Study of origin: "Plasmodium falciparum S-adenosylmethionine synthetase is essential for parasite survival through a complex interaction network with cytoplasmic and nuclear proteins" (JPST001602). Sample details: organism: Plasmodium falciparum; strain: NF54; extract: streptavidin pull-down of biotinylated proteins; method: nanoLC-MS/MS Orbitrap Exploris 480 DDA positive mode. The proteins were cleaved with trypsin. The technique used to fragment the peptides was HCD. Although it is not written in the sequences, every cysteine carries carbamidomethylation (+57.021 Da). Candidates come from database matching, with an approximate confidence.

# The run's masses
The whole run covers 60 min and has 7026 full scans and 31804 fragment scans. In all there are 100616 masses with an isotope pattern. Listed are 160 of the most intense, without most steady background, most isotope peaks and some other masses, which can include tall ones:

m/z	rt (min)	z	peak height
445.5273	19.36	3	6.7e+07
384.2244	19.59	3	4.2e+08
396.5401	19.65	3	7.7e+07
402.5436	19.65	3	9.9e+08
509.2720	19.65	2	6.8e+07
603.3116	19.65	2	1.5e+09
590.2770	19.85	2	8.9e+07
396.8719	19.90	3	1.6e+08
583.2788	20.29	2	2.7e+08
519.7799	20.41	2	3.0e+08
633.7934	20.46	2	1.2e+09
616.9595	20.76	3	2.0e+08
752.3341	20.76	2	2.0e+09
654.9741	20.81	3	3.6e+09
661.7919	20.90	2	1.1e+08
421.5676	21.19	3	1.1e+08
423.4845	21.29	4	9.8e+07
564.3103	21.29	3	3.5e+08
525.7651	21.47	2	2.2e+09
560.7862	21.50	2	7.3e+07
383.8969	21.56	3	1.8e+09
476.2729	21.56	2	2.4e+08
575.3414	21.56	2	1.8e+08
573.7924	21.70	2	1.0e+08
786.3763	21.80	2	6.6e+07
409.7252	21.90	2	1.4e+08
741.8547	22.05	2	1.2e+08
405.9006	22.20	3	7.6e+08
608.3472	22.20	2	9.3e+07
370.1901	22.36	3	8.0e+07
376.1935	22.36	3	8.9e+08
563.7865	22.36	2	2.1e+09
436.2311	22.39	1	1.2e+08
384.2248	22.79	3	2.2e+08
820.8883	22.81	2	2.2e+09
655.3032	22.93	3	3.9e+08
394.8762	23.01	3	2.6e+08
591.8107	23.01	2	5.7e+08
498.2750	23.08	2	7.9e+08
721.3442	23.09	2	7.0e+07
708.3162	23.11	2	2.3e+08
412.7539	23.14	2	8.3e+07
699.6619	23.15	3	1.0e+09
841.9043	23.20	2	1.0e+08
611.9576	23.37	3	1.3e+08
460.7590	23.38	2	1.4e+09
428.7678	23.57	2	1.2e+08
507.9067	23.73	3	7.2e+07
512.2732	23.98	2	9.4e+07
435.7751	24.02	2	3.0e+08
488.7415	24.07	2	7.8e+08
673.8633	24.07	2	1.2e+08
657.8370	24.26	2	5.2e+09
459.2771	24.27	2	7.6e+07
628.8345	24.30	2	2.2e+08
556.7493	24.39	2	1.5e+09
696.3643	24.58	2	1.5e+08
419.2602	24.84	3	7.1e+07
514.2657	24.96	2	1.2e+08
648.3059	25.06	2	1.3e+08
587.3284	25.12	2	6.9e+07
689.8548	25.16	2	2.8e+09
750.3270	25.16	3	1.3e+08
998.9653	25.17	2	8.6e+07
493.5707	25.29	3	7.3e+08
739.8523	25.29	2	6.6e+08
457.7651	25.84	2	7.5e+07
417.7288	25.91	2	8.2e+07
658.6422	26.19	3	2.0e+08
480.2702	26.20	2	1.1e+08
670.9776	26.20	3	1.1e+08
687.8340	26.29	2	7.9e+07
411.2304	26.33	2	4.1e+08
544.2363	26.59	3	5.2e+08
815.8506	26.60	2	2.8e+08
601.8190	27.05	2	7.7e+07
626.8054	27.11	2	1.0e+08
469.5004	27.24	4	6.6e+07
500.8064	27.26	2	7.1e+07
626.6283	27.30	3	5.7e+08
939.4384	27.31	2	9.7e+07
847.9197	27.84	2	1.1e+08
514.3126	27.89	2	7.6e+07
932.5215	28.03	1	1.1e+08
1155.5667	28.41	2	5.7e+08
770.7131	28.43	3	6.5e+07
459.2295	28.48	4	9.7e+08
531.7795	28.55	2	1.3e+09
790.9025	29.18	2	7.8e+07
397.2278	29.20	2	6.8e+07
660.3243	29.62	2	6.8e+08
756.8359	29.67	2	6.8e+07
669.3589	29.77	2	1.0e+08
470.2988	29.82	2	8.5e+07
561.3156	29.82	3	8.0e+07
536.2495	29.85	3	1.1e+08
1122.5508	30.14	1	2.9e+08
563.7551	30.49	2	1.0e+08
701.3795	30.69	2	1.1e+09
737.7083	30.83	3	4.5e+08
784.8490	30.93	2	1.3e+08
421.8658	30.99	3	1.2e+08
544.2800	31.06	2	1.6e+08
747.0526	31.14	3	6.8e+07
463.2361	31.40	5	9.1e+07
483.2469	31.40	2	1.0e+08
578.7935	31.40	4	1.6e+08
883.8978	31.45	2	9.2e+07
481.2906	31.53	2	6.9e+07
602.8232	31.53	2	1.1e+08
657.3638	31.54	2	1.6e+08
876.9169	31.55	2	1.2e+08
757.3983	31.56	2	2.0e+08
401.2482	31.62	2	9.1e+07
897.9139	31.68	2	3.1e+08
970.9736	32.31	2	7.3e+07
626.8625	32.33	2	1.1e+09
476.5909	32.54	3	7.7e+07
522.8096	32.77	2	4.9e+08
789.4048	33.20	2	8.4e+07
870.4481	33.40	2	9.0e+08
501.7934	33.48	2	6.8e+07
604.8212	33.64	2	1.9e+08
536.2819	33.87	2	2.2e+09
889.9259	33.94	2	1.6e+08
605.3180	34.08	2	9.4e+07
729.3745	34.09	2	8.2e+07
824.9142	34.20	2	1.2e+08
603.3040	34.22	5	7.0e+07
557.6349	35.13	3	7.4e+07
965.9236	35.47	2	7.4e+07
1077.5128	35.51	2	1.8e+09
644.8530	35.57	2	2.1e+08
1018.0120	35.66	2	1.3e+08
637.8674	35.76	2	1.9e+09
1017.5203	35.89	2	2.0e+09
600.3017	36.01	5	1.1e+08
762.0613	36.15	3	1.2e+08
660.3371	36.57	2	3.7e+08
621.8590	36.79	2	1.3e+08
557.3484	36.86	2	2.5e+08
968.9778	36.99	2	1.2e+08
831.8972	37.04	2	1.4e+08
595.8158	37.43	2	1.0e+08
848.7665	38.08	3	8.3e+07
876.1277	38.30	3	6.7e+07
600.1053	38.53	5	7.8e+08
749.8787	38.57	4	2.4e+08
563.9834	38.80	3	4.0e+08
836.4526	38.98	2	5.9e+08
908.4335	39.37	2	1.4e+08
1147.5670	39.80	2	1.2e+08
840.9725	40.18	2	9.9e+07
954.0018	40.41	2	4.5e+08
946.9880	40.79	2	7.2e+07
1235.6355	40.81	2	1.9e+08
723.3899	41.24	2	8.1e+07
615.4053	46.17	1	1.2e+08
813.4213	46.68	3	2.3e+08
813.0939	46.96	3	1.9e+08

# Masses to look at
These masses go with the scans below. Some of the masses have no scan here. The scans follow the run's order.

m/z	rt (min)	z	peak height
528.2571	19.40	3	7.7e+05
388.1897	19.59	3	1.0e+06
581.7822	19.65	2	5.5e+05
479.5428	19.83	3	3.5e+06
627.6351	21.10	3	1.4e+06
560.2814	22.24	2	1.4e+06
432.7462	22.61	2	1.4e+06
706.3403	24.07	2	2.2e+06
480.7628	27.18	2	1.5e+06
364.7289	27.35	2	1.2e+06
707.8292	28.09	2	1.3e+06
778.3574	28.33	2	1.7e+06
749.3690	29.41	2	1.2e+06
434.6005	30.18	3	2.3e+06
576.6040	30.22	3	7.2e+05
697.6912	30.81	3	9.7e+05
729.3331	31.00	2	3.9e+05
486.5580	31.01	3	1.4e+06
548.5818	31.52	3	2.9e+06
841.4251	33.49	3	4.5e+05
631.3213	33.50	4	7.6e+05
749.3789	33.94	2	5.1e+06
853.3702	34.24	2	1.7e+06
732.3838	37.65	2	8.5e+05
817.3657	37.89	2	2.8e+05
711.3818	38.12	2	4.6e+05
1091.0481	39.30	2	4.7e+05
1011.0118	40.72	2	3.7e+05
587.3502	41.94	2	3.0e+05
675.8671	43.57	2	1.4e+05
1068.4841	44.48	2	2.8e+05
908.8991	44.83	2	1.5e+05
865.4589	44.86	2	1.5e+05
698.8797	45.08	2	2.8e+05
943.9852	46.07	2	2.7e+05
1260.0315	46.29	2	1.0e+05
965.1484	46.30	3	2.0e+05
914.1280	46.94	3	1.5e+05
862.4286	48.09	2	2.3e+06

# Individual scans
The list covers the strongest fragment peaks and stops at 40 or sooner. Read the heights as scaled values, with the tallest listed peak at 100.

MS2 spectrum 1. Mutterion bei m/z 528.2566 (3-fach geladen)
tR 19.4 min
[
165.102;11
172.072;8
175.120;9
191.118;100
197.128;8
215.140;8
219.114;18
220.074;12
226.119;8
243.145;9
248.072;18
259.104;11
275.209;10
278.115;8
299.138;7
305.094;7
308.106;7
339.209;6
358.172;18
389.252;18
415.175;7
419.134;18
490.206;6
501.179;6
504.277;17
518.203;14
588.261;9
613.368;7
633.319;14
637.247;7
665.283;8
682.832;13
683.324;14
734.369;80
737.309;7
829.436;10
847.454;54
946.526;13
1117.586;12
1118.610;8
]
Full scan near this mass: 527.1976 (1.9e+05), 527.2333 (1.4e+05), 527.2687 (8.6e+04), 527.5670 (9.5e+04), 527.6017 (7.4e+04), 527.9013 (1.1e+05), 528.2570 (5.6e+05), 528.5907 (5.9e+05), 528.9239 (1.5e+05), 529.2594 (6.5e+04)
Sequences that fit:
* AFCSGNVITEDNKK - almost certain, 99%
Marked peaks: 275.21 = y2+, 389.25 = y3+, 504.28 = y4+, 633.32 = y5+, 734.37 = y6+, 847.45 = y7+, 946.53 = y8+, 1117.59 = y10+, 682.83 = y12++, 219.11 = b2+, 637.25 = b6+, 829.44 = y7-H2O+, 191.12 = a2+, 172.07 = internal GN, 197.13 = internal IT-H2O, 215.14 = internal IT, 220.07 = internal CS-CO, 243.15 = internal NK, 248.07 = internal CS, 259.10 = internal SGN, 305.09 = internal CSG, 308.11 = internal FC, 358.17 = internal DNK, 419.13 = internal CSGN

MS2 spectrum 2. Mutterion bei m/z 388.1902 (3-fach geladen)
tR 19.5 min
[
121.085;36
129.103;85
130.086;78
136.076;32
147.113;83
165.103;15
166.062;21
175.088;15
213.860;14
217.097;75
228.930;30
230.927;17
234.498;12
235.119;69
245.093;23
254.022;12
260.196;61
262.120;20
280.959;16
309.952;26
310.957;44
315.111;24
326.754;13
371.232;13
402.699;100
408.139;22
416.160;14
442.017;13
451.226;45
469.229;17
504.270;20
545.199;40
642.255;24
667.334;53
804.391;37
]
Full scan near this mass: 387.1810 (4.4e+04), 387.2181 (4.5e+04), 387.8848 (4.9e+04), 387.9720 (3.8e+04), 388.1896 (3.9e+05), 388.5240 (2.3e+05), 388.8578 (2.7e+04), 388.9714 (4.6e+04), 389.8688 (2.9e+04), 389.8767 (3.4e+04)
Sequences that fit:
* FNPHYDEIK - almost certain, 99%
Marked peaks: 147.11 = y1+, 260.20 = y2+, 504.27 = y4+, 667.33 = y5+, 804.39 = y6+, 402.70 = y6++, 451.23 = y7++, 262.12 = b2+, 129.10 = y1-H2O+, 130.09 = y1-NH3+, 371.23 = y3-H2O+, 245.09 = b2-NH3+, 235.12 = internal PH, 408.14 = internal YDE, 416.16 = internal HYD, 545.20 = internal HYDE, 642.26 = internal PHYDE, 136.08 = imm. Y

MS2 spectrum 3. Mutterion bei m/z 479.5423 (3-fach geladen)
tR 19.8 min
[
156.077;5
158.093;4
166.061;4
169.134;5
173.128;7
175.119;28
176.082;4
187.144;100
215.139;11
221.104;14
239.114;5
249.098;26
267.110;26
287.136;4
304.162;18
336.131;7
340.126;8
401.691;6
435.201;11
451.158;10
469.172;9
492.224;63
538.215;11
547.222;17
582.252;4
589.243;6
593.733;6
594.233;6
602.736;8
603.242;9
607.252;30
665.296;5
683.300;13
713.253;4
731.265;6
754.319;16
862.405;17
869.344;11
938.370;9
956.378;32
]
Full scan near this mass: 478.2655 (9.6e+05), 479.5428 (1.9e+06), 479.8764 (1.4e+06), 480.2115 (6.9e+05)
Sequences that fit:
* TIEHSDFDGMER - almost certain, 99%
Marked peaks: 175.12 = y1+, 304.16 = y2+, 435.20 = y3+, 492.22 = y4+, 607.25 = y5+, 754.32 = y6+, 869.34 = y7+, 956.38 = y8+, 547.22 = y9++, 215.14 = b2+, 683.30 = b6+, 158.09 = y1-NH3+, 287.14 = y2-NH3+, 589.24 = y5-H2O+, 938.37 = y8-H2O+, 538.22 = y9-H2O++, 602.74 = y10-H2O++, 665.30 = b6-H2O+, 187.14 = a2+, 239.11 = internal EH-CO, 249.10 = internal EH-H2O, 267.11 = internal EH, 340.13 = internal HSD, 603.24 = y10-H2O++ iso1

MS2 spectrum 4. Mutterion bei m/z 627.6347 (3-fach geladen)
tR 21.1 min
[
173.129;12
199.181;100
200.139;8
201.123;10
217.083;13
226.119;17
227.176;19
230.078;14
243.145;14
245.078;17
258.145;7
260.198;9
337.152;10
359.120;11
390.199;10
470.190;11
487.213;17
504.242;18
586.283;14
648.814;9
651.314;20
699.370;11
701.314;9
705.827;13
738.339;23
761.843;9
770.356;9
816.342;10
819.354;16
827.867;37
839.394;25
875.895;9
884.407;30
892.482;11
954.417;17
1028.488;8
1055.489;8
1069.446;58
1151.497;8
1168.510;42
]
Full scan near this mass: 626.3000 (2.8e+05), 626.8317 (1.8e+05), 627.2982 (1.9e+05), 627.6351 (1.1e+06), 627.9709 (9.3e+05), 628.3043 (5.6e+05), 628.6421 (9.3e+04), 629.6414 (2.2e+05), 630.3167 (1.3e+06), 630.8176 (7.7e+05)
Sequences that fit:
* ILDENKVDDTSFNNEK - almost certain, 99%
Marked peaks: 390.20 = y3+, 504.24 = y4+, 651.31 = y5+, 738.34 = y6+, 839.39 = y7+, 954.42 = y8+, 1069.45 = y9+, 1168.51 = y10+, 648.81 = y11++, 705.83 = y12++, 770.36 = y13++, 827.87 = y14++, 884.41 = y15++, 227.18 = b2+, 258.15 = y2-H2O+, 487.21 = y4-NH3+, 1151.50 = y10-NH3+, 761.84 = y13-NH3++, 819.35 = y14-NH3++, 875.90 = y15-NH3++, 199.18 = a2+, 217.08 = internal DT, 243.15 = internal NK, 245.08 = internal DE, 359.12 = internal DEN

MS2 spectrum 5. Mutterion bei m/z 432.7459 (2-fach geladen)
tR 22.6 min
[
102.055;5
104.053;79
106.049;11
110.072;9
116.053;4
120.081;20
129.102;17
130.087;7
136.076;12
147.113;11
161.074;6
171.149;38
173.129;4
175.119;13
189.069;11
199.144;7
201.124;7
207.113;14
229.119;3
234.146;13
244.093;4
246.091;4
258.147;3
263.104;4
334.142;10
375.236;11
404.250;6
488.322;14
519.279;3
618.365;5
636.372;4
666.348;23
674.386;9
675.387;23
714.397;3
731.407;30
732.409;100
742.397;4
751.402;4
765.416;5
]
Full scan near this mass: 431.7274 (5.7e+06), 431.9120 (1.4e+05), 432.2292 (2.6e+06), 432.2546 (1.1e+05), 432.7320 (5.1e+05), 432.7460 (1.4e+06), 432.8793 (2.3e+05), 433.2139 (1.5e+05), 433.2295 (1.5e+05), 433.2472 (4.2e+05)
Sequences that fit:
* VVFDAVSK - almost certain, 99%
Marked peaks: 147.11 = y1+, 234.15 = y2+, 404.25 = y4+, 519.28 = y5+, 666.35 = y6+, 765.42 = y7+, 199.14 = b2+, 129.10 = y1-H2O+, 130.09 = y1-NH3+, 171.15 = a2+, 258.15 = internal AVS, 334.14 = internal FDA, 120.08 = imm. F

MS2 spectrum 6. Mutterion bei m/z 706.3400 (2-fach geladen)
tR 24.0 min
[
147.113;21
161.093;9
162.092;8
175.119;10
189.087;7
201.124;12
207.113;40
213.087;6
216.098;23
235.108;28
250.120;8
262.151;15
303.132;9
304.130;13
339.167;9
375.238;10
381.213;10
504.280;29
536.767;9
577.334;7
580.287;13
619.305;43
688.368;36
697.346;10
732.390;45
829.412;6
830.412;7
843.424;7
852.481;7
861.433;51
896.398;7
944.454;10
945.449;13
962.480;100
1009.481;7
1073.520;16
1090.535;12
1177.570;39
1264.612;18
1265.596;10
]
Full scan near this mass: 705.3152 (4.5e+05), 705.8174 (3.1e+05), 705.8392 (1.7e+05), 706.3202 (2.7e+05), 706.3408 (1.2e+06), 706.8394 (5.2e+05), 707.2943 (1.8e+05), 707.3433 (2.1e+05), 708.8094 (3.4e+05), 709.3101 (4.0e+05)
Sequences that fit:
* FSSQTEIDEISR - almost certain, 99%
Marked peaks: 175.12 = y1+, 262.15 = y2+, 375.24 = y3+, 504.28 = y4+, 619.31 = y5+, 732.39 = y6+, 861.43 = y7+, 962.48 = y8+, 1090.54 = y9+, 1177.57 = y10+, 1264.61 = y11+, 235.11 = b2+, 843.42 = y7-H2O+, 945.45 = y8-NH3+, 1073.52 = y9-NH3+, 536.77 = y9-H2O++, 580.29 = y10-H2O++, 304.13 = b3-H2O+, 207.11 = a2+, 201.12 = internal IS, 216.10 = internal SQ, 303.13 = internal SSQ

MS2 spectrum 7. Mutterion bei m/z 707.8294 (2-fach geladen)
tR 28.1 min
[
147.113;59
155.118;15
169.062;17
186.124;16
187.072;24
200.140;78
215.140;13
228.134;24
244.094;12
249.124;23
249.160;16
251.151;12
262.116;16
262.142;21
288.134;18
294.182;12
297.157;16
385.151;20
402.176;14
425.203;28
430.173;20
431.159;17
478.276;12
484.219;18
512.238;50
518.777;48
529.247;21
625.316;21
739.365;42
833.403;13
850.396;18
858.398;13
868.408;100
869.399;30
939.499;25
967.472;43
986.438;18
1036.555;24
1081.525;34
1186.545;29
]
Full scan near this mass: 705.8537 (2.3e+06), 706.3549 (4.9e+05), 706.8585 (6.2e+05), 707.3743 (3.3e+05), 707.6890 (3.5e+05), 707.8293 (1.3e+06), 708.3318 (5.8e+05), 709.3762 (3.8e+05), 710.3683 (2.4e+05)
Sequences that fit:
* EGFNVENLSYDK - almost certain, 99%
Marked peaks: 147.11 = y1+, 262.14 = y2+, 425.20 = y3+, 512.24 = y4+, 625.32 = y5+, 739.37 = y6+, 868.41 = y7+, 967.47 = y8+, 1081.53 = y9+, 187.07 = b2+, 850.40 = y7-H2O+, 169.06 = b2-H2O+, 430.17 = b4-H2O+, 431.16 = b4-NH3+, 529.25 = b5-H2O+, 200.14 = internal NL-CO, 228.13 = internal NL, 244.09 = internal EN

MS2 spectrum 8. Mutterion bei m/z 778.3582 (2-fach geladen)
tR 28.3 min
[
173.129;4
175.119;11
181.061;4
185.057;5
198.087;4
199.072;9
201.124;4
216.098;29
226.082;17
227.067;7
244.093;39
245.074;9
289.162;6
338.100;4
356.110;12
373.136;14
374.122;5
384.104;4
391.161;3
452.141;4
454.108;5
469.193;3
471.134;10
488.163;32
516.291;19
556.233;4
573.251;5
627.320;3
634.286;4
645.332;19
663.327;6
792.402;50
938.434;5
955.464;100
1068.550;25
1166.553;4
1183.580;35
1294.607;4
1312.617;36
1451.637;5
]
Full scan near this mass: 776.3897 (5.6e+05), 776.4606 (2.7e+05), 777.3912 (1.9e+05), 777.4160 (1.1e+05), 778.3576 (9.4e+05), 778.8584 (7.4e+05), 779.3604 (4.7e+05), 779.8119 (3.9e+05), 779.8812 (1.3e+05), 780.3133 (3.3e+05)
Sequences that fit:
* NEEDIYFENLNR - almost certain, 99%
Marked peaks: 175.12 = y1+, 289.16 = y2+, 516.29 = y4+, 645.33 = y5+, 792.40 = y6+, 955.46 = y7+, 1068.55 = y8+, 1183.58 = y9+, 1312.62 = y10+, 244.09 = b2+, 373.14 = b3+, 488.16 = b4+, 627.32 = y5-H2O+, 938.43 = y7-NH3+, 1166.55 = y9-NH3+, 1294.61 = y10-H2O+, 226.08 = b2-H2O+, 227.07 = b2-NH3+, 356.11 = b3-NH3+, 471.13 = b4-NH3+, 216.10 = a2+, 374.12 = internal EED, 391.16 = internal FEN

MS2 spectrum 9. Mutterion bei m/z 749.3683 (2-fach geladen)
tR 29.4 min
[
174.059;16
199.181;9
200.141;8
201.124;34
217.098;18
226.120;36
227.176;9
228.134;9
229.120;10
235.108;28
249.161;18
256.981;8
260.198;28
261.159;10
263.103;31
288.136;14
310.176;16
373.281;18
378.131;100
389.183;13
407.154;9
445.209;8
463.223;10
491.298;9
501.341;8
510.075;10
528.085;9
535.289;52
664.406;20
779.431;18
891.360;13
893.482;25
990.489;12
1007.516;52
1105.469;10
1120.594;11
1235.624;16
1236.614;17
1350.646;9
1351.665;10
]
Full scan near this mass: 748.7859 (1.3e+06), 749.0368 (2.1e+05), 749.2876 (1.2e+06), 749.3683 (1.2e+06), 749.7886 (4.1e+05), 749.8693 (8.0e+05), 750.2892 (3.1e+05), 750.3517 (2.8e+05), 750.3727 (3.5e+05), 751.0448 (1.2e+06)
Sequences that fit:
* FDDLNNDYQIIK - almost certain, 99%
Marked peaks: 260.20 = y2+, 373.28 = y3+, 501.34 = y4+, 664.41 = y5+, 779.43 = y6+, 893.48 = y7+, 1007.52 = y8+, 1120.59 = y9+, 1235.62 = y10+, 1350.65 = y11+, 263.10 = b2+, 378.13 = b3+, 990.49 = y8-NH3+, 235.11 = a2+, 199.18 = internal II-CO, 200.14 = internal LN-CO, 201.12 = internal DL-CO, 227.18 = internal II, 228.13 = internal LN, 229.12 = internal DL, 407.15 = internal DYQ

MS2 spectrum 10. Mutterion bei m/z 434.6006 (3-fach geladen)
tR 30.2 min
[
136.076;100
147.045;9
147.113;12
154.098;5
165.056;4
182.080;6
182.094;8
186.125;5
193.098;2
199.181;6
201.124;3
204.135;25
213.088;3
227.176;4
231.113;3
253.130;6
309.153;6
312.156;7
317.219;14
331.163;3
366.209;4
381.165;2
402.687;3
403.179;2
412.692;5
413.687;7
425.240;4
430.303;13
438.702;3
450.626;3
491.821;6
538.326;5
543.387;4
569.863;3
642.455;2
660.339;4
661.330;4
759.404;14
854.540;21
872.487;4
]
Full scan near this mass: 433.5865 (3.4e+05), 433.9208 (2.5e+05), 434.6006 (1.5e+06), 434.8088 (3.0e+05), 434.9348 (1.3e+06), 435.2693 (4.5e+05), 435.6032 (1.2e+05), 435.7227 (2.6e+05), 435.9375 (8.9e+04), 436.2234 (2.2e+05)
Sequences that fit:
* YGVKPDVILLGK - almost certain, 99%
Marked peaks: 147.11 = y1+, 204.14 = y2+, 317.22 = y3+, 430.30 = y4+, 543.39 = y5+, 642.46 = y6+, 854.54 = y8+, 491.82 = y9++, 569.86 = y11++, 660.34 = b6+, 759.40 = b7+, 872.49 = b8+, 186.13 = y2-H2O+, 193.10 = a2+, 199.18 = internal IL-CO, 213.09 = internal PD, 227.18 = internal IL, 312.16 = internal PDV, 425.24 = internal PDVI, 538.33 = internal PDVIL, 136.08 = imm. Y

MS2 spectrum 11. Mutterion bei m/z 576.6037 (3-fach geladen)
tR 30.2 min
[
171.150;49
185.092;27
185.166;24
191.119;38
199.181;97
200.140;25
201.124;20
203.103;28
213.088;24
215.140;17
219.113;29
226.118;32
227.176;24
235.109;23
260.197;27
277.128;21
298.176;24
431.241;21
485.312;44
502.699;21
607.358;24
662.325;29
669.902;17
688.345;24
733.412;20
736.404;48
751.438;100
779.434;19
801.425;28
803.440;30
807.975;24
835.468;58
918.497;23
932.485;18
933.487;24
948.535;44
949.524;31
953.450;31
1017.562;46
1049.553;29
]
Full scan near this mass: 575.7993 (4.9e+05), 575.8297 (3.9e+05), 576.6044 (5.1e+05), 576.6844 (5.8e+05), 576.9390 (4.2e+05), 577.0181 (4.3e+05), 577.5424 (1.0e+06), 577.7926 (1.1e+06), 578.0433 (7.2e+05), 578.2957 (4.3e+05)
Sequences that fit:
* FDGETETFLQEHFK - highly likely, 90%
Marked peaks: 431.24 = y3+, 688.35 = y5+, 801.43 = y6+, 1049.55 = y8+, 235.11 = a2+

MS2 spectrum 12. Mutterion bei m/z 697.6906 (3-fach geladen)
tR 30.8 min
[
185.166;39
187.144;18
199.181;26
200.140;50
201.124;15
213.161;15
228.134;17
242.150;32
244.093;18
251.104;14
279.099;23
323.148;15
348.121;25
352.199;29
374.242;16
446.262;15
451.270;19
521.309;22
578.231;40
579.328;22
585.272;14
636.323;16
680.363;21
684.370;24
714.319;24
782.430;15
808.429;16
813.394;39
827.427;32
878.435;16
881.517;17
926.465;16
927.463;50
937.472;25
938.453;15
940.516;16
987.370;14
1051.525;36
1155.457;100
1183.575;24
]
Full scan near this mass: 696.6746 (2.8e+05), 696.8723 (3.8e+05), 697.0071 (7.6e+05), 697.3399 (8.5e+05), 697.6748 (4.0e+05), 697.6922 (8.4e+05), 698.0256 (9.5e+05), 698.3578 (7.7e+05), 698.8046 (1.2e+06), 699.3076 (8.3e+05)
Sequences that fit:
* TIHVQTQENINEYFNIK - almost certain, 99%
Marked peaks: 374.24 = y3+, 521.31 = y4+, 684.37 = y5+, 927.46 = y7+, 352.20 = b3+, 451.27 = b4+, 579.33 = b5+, 680.36 = b6+, 808.43 = b7+, 937.47 = b8+, 1051.53 = b9+, 187.14 = a2+

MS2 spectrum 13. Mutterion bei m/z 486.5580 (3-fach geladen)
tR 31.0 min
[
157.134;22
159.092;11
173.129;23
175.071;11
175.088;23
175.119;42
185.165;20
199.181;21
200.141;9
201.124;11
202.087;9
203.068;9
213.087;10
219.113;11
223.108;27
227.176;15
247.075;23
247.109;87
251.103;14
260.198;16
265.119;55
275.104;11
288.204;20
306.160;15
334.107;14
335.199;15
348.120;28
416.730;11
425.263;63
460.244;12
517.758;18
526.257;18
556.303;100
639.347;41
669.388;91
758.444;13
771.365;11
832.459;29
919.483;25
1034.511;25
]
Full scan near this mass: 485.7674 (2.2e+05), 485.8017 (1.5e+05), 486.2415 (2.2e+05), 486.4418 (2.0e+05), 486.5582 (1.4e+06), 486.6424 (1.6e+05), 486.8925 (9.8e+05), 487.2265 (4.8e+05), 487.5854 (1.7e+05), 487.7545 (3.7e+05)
Sequences that fit:
* EYMDSYLMHLR - almost certain, 99%
Marked peaks: 175.12 = y1+, 288.20 = y2+, 425.26 = y3+, 556.30 = y4+, 669.39 = y5+, 335.20 = y5++, 832.46 = y6+, 416.73 = y6++, 919.48 = y7+, 460.24 = y7++, 1034.51 = y8+, 517.76 = y8++, 275.10 = b2-H2O+, 265.12 = a2+, 175.07 = internal DS-CO, 203.07 = internal DS, 223.11 = internal SY-CO, 247.08 = internal MD, 251.10 = internal SY, 334.11 = internal MDS

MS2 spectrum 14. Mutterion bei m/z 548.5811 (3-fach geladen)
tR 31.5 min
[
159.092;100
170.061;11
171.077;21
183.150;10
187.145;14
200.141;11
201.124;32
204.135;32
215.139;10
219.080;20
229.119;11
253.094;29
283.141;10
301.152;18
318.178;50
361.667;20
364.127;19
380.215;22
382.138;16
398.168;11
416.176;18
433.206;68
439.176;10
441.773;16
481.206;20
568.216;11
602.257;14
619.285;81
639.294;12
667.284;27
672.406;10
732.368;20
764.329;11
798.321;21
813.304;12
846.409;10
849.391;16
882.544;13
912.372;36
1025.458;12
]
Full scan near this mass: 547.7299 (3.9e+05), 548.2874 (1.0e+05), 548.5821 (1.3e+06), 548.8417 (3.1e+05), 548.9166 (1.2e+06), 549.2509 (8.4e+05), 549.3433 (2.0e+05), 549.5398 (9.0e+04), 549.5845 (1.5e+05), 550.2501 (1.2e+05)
Sequences that fit:
* VEDHWMNLWDNGK - almost certain, 99%
Marked peaks: 204.14 = y2+, 318.18 = y3+, 433.21 = y4+, 619.29 = y5+, 732.37 = y6+, 846.41 = y7+, 229.12 = b2+, 481.21 = b4+, 667.28 = b5+, 798.32 = b6+, 912.37 = b7+, 1025.46 = b8+, 301.15 = y3-NH3+, 416.18 = y4-NH3+, 602.26 = y5-NH3+, 764.33 = y12-NH3++, 201.12 = a2+, 639.29 = a5+, 253.09 = internal DH, 364.13 = internal EDH-H2O, 382.14 = internal EDH, 439.18 = internal DHW, 568.22 = internal EDHW, 159.09 = imm. W

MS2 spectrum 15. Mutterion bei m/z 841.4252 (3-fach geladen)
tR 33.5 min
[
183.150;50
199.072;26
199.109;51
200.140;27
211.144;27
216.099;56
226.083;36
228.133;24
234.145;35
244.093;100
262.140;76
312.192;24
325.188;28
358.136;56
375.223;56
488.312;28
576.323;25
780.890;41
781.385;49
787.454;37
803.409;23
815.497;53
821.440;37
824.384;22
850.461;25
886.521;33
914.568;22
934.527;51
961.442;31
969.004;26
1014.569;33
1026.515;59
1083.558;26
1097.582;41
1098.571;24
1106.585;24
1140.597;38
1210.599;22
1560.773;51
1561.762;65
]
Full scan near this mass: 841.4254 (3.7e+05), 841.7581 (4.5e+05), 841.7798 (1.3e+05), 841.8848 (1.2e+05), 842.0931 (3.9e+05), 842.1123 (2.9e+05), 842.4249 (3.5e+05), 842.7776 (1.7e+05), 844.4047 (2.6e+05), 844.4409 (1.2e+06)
Sequences that fit:
* NENLDSTHLAEFHQVEGLIIDK - almost certain, 99%
Marked peaks: 262.14 = y2+, 375.22 = y3+, 488.31 = y4+, 787.45 = y7+, 886.52 = y8+, 1014.57 = y9+, 576.32 = y10++, 969.00 = y17++, 1026.52 = y18++, 803.41 = y21+++, 244.09 = b2+, 358.14 = b3+, 961.44 = b17++, 226.08 = b2-H2O+, 216.10 = a2+, 200.14 = internal NL-CO, 228.13 = internal NL

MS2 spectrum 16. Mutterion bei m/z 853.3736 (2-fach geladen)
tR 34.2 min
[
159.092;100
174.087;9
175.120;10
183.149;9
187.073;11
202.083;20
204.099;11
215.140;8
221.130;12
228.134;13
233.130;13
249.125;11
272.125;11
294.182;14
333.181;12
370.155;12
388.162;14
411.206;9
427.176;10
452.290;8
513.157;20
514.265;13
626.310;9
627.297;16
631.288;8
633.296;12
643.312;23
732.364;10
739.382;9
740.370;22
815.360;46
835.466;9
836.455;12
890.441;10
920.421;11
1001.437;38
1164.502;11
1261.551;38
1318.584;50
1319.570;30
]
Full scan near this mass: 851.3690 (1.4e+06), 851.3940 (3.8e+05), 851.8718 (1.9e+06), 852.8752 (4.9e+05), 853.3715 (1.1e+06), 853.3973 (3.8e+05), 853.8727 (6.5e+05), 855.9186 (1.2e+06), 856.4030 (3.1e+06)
Sequences that fit:
* NSWGPYWGDEGYFK - almost certain, 99%
Marked peaks: 294.18 = y2+, 514.27 = y4+, 643.31 = y5+, 815.36 = y7+, 1001.44 = y8+, 1164.50 = y9+, 1261.55 = y10+, 631.29 = y10++, 1318.58 = y11+, 202.08 = b2+, 388.16 = b3+, 370.16 = b3-H2O+, 427.18 = b4-H2O+, 174.09 = a2+, 187.07 = internal EG, 159.09 = imm. W

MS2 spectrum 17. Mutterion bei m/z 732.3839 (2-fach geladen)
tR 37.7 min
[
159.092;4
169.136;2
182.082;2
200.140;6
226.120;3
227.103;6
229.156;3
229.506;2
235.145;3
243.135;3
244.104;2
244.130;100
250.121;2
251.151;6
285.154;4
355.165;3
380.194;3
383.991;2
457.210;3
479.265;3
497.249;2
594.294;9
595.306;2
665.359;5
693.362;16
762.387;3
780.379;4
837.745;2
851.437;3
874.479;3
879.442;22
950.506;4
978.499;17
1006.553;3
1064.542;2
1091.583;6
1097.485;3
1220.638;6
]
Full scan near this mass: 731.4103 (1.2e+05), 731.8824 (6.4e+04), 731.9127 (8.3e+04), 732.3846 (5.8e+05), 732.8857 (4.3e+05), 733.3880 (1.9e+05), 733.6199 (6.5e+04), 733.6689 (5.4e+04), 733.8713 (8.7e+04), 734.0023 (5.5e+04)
Sequences that fit:
* HLEVDVWVIEPQ - almost certain, 99%
Marked peaks: 244.13 = y2+, 251.15 = b2+, 380.19 = b3+, 479.27 = b4+, 594.29 = b5+, 693.36 = b6+, 879.44 = b7+, 978.50 = b8+, 1091.58 = b9+, 1220.64 = b10+, 226.12 = y2-H2O+, 227.10 = y2-NH3+, 355.17 = y3-H2O+, 243.14 = internal LE, 159.09 = imm. W

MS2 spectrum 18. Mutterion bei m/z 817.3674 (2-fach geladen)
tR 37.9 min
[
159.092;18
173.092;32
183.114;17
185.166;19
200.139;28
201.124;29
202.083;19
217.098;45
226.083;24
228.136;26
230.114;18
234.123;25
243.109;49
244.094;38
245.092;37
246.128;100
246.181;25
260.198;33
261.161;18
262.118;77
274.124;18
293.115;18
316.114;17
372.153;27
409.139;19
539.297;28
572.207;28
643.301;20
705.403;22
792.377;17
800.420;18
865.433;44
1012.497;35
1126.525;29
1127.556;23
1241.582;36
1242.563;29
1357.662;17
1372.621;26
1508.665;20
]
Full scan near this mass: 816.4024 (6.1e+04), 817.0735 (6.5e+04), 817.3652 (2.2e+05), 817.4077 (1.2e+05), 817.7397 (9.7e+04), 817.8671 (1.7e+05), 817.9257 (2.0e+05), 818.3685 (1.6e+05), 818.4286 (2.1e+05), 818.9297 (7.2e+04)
Sequences that fit:
* FNMDNFCMSNLIK - almost certain, 99%
Marked peaks: 260.20 = y2+, 705.40 = y6+, 865.43 = y7+, 1012.50 = y8+, 1126.53 = y9+, 1241.58 = y10+, 1372.62 = y11+, 262.12 = b2+, 245.09 = b2-NH3+, 234.12 = a2+

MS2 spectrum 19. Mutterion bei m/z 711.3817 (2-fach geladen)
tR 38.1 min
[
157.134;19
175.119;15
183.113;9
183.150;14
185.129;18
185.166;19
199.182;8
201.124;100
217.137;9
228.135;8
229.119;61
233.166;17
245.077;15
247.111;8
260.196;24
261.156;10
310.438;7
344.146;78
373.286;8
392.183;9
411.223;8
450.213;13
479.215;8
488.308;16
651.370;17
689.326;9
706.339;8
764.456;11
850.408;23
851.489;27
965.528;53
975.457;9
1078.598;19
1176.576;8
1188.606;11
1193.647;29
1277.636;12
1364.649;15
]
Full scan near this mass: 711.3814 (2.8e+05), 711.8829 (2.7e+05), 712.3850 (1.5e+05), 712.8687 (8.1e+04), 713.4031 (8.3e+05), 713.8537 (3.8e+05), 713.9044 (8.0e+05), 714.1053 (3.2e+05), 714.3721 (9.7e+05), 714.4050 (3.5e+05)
Sequences that fit:
* VEDINSLYDILK - almost certain, 99%
Marked peaks: 260.20 = y2+, 373.29 = y3+, 488.31 = y4+, 651.37 = y5+, 764.46 = y6+, 851.49 = y7+, 965.53 = y8+, 1078.60 = y9+, 1193.65 = y10+, 229.12 = b2+, 344.15 = b3+, 201.12 = a2+, 228.14 = internal IN, 245.08 = internal ED, 392.18 = internal LYD, 479.22 = internal SLYD

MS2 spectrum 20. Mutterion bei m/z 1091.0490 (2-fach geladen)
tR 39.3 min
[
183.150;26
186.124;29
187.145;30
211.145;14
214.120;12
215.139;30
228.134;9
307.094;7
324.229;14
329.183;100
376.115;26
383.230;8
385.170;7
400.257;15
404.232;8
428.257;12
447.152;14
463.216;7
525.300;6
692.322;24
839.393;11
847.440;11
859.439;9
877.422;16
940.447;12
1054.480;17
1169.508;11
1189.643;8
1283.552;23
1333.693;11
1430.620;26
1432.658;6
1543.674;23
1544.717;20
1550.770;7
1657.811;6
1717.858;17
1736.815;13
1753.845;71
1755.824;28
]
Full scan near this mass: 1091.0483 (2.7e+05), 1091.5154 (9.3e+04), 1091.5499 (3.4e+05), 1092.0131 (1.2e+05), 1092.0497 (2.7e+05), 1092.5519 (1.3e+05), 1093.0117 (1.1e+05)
Sequences that fit:
* TLNVPILFNDNTFTQDSNK - almost certain, 99%
Marked peaks: 463.22 = y4+, 692.32 = y6+, 839.39 = y7+, 940.45 = y8+, 1054.48 = y9+, 1169.51 = y10+, 1283.55 = y11+, 1430.62 = y12+, 1753.85 = y15+, 877.42 = y15++, 215.14 = b2+, 329.18 = b3+, 525.30 = b5+, 1736.82 = y15-NH3+, 187.15 = a2+, 183.15 = internal PI-CO, 186.12 = internal NV-CO, 211.15 = internal PI, 214.12 = internal NV, 228.13 = internal LN, 324.23 = internal PIL

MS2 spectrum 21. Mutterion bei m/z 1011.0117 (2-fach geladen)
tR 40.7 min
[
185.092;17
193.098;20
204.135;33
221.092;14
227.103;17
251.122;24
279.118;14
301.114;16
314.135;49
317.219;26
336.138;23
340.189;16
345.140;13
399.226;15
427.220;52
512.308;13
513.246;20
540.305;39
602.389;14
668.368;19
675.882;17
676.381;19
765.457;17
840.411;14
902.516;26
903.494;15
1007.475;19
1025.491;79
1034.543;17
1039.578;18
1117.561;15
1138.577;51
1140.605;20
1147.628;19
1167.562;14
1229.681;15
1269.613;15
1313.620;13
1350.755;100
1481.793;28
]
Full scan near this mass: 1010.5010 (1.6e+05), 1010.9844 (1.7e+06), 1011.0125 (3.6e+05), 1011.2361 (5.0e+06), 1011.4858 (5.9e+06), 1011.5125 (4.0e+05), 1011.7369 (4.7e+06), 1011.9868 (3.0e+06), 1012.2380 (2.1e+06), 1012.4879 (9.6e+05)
Sequences that fit:
* DDVYGEIINSAVILEENK - about even, 60%
Marked peaks: 1229.68 = y11+
Probable co-eluting peptide: SPELIGAGDQGIMFGYATDETENYMPLTHHYATLLGK (4+), giving 185.09 = b2+, 204.14 = y2+, 314.14 = b3+, 317.22 = y3+, 427.22 = b4+, 540.31 = b5+, 602.39 = y6+, 840.41 = b9+, 1025.49 = b11+, 1138.58 = b12+, 1269.61 = b13+, 1350.76 = y12+, 1481.79 = y13+

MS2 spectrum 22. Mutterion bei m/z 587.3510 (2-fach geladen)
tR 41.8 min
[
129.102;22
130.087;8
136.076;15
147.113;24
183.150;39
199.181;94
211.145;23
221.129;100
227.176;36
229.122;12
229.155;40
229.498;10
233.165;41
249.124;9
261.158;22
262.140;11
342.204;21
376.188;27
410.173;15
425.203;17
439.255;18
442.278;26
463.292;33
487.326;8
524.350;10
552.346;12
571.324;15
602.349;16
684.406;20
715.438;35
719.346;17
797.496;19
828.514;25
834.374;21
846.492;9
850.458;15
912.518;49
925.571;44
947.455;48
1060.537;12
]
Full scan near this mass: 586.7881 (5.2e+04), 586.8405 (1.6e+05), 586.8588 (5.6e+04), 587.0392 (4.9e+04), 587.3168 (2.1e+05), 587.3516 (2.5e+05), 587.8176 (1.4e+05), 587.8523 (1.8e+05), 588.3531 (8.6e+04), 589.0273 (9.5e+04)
Sequences that fit:
* TFPLLDIINK - almost certain, 99%
Marked peaks: 147.11 = y1+, 261.16 = y2+, 487.33 = y4+, 602.35 = y5+, 715.44 = y6+, 925.57 = y8+, 463.29 = y8++, 249.12 = b2+, 129.10 = y1-H2O+, 130.09 = y1-NH3+, 221.13 = a2+, 342.20 = internal LLD, 439.26 = internal PLLD

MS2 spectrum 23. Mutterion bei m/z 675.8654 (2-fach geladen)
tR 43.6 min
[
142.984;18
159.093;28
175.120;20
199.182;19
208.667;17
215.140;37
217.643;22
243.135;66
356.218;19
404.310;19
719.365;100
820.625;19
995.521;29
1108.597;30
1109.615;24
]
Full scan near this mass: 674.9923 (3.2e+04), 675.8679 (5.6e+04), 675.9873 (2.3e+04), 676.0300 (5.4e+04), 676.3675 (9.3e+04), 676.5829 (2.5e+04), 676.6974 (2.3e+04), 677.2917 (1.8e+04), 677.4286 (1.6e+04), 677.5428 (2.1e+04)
Sequences that fit:
* IELYIPNFWR - highly likely, 90%
Marked peaks: 175.12 = y1+, 719.37 = y5+, 995.52 = y7+, 1108.60 = y8+, 243.14 = b2+, 356.22 = b3+, 215.14 = a2+, 159.09 = imm. W

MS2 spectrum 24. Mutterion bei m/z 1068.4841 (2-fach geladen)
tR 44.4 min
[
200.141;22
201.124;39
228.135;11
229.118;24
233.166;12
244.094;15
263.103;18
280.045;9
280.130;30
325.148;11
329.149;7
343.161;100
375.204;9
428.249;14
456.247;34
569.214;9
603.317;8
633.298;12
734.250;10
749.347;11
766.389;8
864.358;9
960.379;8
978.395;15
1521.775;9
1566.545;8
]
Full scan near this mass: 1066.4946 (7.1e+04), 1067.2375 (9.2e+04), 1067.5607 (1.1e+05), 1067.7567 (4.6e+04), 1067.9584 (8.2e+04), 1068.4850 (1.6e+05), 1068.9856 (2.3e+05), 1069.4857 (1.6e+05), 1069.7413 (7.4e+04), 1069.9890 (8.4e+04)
Sequences that fit:
* DINIFYIDDNYNENLFN - highly likely, 90%
Marked peaks: 280.13 = y2+, 229.12 = b2+, 343.16 = b3+, 456.25 = b4+, 603.32 = b5+, 766.39 = b6+, 263.10 = y2-NH3+, 375.20 = y3-H2O+, 325.15 = b3-H2O+, 749.35 = b6-NH3+, 201.12 = a2+, 428.25 = a4+, 200.14 = internal IN-CO, 228.14 = internal IN, 244.09 = internal NE

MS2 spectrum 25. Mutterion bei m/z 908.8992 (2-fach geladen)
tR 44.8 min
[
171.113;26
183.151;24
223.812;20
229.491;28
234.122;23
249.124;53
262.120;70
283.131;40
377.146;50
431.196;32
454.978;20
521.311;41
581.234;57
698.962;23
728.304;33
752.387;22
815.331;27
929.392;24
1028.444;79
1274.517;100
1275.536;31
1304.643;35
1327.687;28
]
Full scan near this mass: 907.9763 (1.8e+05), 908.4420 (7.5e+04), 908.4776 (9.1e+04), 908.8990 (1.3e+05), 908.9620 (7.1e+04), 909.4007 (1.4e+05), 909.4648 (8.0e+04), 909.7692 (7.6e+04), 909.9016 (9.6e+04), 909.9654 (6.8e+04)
Sequences that fit:
* DNDHVFSNVMDIFTY - almost certain, 99%
Marked peaks: 283.13 = y2+, 581.23 = b5+, 728.30 = b6+, 815.33 = b7+, 1028.44 = b9+, 1274.52 = b11+, 249.12 = internal FT

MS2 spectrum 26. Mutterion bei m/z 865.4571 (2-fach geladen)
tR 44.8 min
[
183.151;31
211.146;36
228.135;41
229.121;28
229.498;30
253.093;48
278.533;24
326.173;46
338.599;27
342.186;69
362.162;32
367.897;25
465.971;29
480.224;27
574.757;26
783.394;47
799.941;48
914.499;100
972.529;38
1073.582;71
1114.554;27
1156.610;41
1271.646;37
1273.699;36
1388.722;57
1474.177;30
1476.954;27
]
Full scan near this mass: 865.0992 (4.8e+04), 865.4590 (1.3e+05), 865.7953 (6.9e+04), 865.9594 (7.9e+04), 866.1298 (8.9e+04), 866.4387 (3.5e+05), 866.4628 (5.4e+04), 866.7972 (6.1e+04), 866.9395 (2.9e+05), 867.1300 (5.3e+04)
Sequences that fit:
* MPLDSLTNEIQDIIK - highly likely, 90%
Marked peaks: 972.53 = y8+, 1073.58 = y9+, 1273.70 = y11+, 1388.72 = y12+, 799.94 = y14++, 342.19 = b3+, 1114.55 = b10+, 326.17 = internal PLD

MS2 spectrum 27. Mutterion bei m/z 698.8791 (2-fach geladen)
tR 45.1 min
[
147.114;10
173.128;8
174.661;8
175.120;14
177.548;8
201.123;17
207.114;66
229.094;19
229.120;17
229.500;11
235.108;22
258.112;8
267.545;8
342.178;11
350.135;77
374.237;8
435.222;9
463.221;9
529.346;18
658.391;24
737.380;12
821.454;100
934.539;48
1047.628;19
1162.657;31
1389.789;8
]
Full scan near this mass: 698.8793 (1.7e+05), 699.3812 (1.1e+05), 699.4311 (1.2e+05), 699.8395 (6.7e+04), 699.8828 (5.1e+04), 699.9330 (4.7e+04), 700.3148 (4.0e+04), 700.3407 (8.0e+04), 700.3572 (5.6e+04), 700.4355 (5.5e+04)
Sequences that fit:
* SFDLLYELIQR - almost certain, 99%
Marked peaks: 175.12 = y1+, 529.35 = y4+, 658.39 = y5+, 821.45 = y6+, 934.54 = y7+, 1047.63 = y8+, 1162.66 = y9+, 235.11 = b2+, 350.14 = b3+, 463.22 = b4+, 207.11 = a2+, 435.22 = a4+, 201.12 = internal DL-CO, 229.12 = internal DL

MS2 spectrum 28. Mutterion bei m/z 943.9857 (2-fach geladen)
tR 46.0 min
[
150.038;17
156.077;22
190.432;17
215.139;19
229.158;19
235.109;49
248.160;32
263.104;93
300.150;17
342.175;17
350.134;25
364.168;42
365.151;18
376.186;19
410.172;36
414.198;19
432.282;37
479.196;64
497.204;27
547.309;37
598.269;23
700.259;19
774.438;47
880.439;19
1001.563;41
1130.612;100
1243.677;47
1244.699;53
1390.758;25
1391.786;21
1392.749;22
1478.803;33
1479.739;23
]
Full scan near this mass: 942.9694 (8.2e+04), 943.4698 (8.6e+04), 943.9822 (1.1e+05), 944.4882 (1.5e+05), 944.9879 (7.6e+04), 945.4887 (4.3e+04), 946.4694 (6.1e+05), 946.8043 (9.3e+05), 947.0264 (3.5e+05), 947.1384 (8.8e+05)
Sequences that fit:
* FDFSFIENINIDAITK - almost certain, 99%
Marked peaks: 248.16 = y2+, 432.28 = y4+, 547.31 = y5+, 774.44 = y7+, 1001.56 = y9+, 1130.61 = y10+, 1390.76 = y12+, 263.10 = b2+, 410.17 = b3+, 497.20 = b4+, 479.20 = b4-H2O+, 235.11 = a2+, 215.14 = internal IT, 350.13 = internal DFS, 414.20 = internal NIDA

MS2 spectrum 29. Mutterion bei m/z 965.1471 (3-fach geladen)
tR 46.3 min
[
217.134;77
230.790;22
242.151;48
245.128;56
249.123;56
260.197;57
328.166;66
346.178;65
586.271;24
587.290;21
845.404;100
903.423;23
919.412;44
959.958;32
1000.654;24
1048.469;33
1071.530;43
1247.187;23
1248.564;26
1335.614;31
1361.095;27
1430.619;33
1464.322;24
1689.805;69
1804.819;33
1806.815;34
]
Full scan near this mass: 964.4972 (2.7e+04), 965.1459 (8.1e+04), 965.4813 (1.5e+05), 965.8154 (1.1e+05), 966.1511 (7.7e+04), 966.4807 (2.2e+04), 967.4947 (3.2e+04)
Sequences that fit:
* EFPFTIQIIDPSGLSSLEHYEDDLK - highly likely, 90%
Marked peaks: 260.20 = y2+, 919.41 = y7+, 1048.47 = y8+, 1248.56 = y10+, 1335.61 = y11+, 1689.81 = y15+, 845.40 = y15++, 1804.82 = y16+, 1071.53 = y19-NH3++, 249.12 = a2+, 346.18 = a3+, 217.13 = internal FP-CO, 242.15 = internal IQ, 245.13 = internal FP

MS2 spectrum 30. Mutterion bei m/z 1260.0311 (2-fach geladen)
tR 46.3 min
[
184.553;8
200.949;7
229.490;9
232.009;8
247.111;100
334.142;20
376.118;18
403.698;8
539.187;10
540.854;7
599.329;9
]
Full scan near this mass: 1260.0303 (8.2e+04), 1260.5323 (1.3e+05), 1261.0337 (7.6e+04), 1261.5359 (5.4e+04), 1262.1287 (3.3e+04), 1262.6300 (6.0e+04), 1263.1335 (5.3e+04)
Sequences that fit:
* DMEYFSGDISQMNLLDYYSPM - about even, 60%
Marked peaks: 247.11 = y2+, 334.14 = y3+, 376.12 = b3+, 539.19 = b4+

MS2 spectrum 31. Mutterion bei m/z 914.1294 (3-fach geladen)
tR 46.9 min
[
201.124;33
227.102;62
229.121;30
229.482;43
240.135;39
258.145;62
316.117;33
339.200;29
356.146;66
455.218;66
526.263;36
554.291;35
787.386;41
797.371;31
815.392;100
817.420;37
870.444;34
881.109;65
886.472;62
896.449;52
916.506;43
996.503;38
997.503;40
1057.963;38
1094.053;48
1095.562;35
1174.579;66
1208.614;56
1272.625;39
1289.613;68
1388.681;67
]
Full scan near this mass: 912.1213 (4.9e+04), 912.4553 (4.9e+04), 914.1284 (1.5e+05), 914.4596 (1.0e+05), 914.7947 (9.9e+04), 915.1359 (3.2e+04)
Sequences that fit:
* VPEEVAEELVEKVDEEVAEELVEK - highly likely, 90%
Marked peaks: 817.42 = y7+, 916.51 = y8+, 1174.58 = y10+, 1289.61 = y11+, 1388.68 = y12+, 1094.05 = y19++, 1272.63 = y22++, 881.11 = y23+++, 455.22 = b4+, 554.29 = b5+, 996.50 = b9+, 1095.56 = b10+, 258.15 = y2-H2O+, 201.12 = internal EV-CO, 227.10 = internal PE, 229.12 = internal EV, 356.15 = internal PEE, 997.50 = b9+ iso1

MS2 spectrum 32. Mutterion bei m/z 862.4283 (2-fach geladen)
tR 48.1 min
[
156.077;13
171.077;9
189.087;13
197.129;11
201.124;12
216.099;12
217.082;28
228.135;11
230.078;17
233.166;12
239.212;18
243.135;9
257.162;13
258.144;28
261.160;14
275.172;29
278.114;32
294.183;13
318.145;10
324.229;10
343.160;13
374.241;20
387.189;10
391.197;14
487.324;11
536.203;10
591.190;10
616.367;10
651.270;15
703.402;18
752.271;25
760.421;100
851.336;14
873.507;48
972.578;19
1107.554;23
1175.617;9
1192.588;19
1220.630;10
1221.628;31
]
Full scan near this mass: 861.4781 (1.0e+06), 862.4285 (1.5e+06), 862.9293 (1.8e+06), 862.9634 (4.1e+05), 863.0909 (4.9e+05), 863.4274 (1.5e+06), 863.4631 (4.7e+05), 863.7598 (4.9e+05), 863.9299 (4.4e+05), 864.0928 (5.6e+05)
Sequences that fit: unknown

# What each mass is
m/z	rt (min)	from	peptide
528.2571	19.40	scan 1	AFCSGNVITEDNKK
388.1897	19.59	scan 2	FNPHYDEIK
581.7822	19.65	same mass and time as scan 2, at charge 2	FNPHYDEIK
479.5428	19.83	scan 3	TIEHSDFDGMER
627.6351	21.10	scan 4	ILDENKVDDTSFNNEK
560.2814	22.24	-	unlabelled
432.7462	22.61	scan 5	VVFDAVSK
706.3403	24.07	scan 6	FSSQTEIDEISR
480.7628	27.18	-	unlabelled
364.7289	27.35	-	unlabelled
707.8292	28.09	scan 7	EGFNVENLSYDK
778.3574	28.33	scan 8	NEEDIYFENLNR
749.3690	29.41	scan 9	FDDLNNDYQIIK
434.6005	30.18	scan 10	YGVKPDVILLGK
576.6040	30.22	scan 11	FDGETETFLQEHFK
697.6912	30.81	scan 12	TIHVQTQENINEYFNIK
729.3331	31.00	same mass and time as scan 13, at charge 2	EYMDSYLMHLR
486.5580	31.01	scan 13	EYMDSYLMHLR
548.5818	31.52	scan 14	VEDHWMNLWDNGK
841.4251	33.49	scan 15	NENLDSTHLAEFHQVEGLIIDK
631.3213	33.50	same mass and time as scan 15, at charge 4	NENLDSTHLAEFHQVEGLIIDK
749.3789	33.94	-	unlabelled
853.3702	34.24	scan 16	NSWGPYWGDEGYFK
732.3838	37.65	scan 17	HLEVDVWVIEPQ
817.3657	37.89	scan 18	FNMDNFCMSNLIK
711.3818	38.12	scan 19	VEDINSLYDILK
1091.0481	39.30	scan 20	TLNVPILFNDNTFTQDSNK
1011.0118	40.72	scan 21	DDVYGEIINSAVILEENK (uncertain)
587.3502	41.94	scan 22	TFPLLDIINK
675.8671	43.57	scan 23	IELYIPNFWR
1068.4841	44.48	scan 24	DINIFYIDDNYNENLFN
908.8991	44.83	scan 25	DNDHVFSNVMDIFTY
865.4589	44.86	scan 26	MPLDSLTNEIQDIIK
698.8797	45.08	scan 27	SFDLLYELIQR
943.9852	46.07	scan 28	FDFSFIENINIDAITK
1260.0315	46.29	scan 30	DMEYFSGDISQMNLLDYYSPM (uncertain)
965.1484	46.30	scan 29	EFPFTIQIIDPSGLSSLEHYEDDLK
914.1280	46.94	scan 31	VPEEVAEELVEKVDEEVAEELVEK
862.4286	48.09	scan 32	unlabelled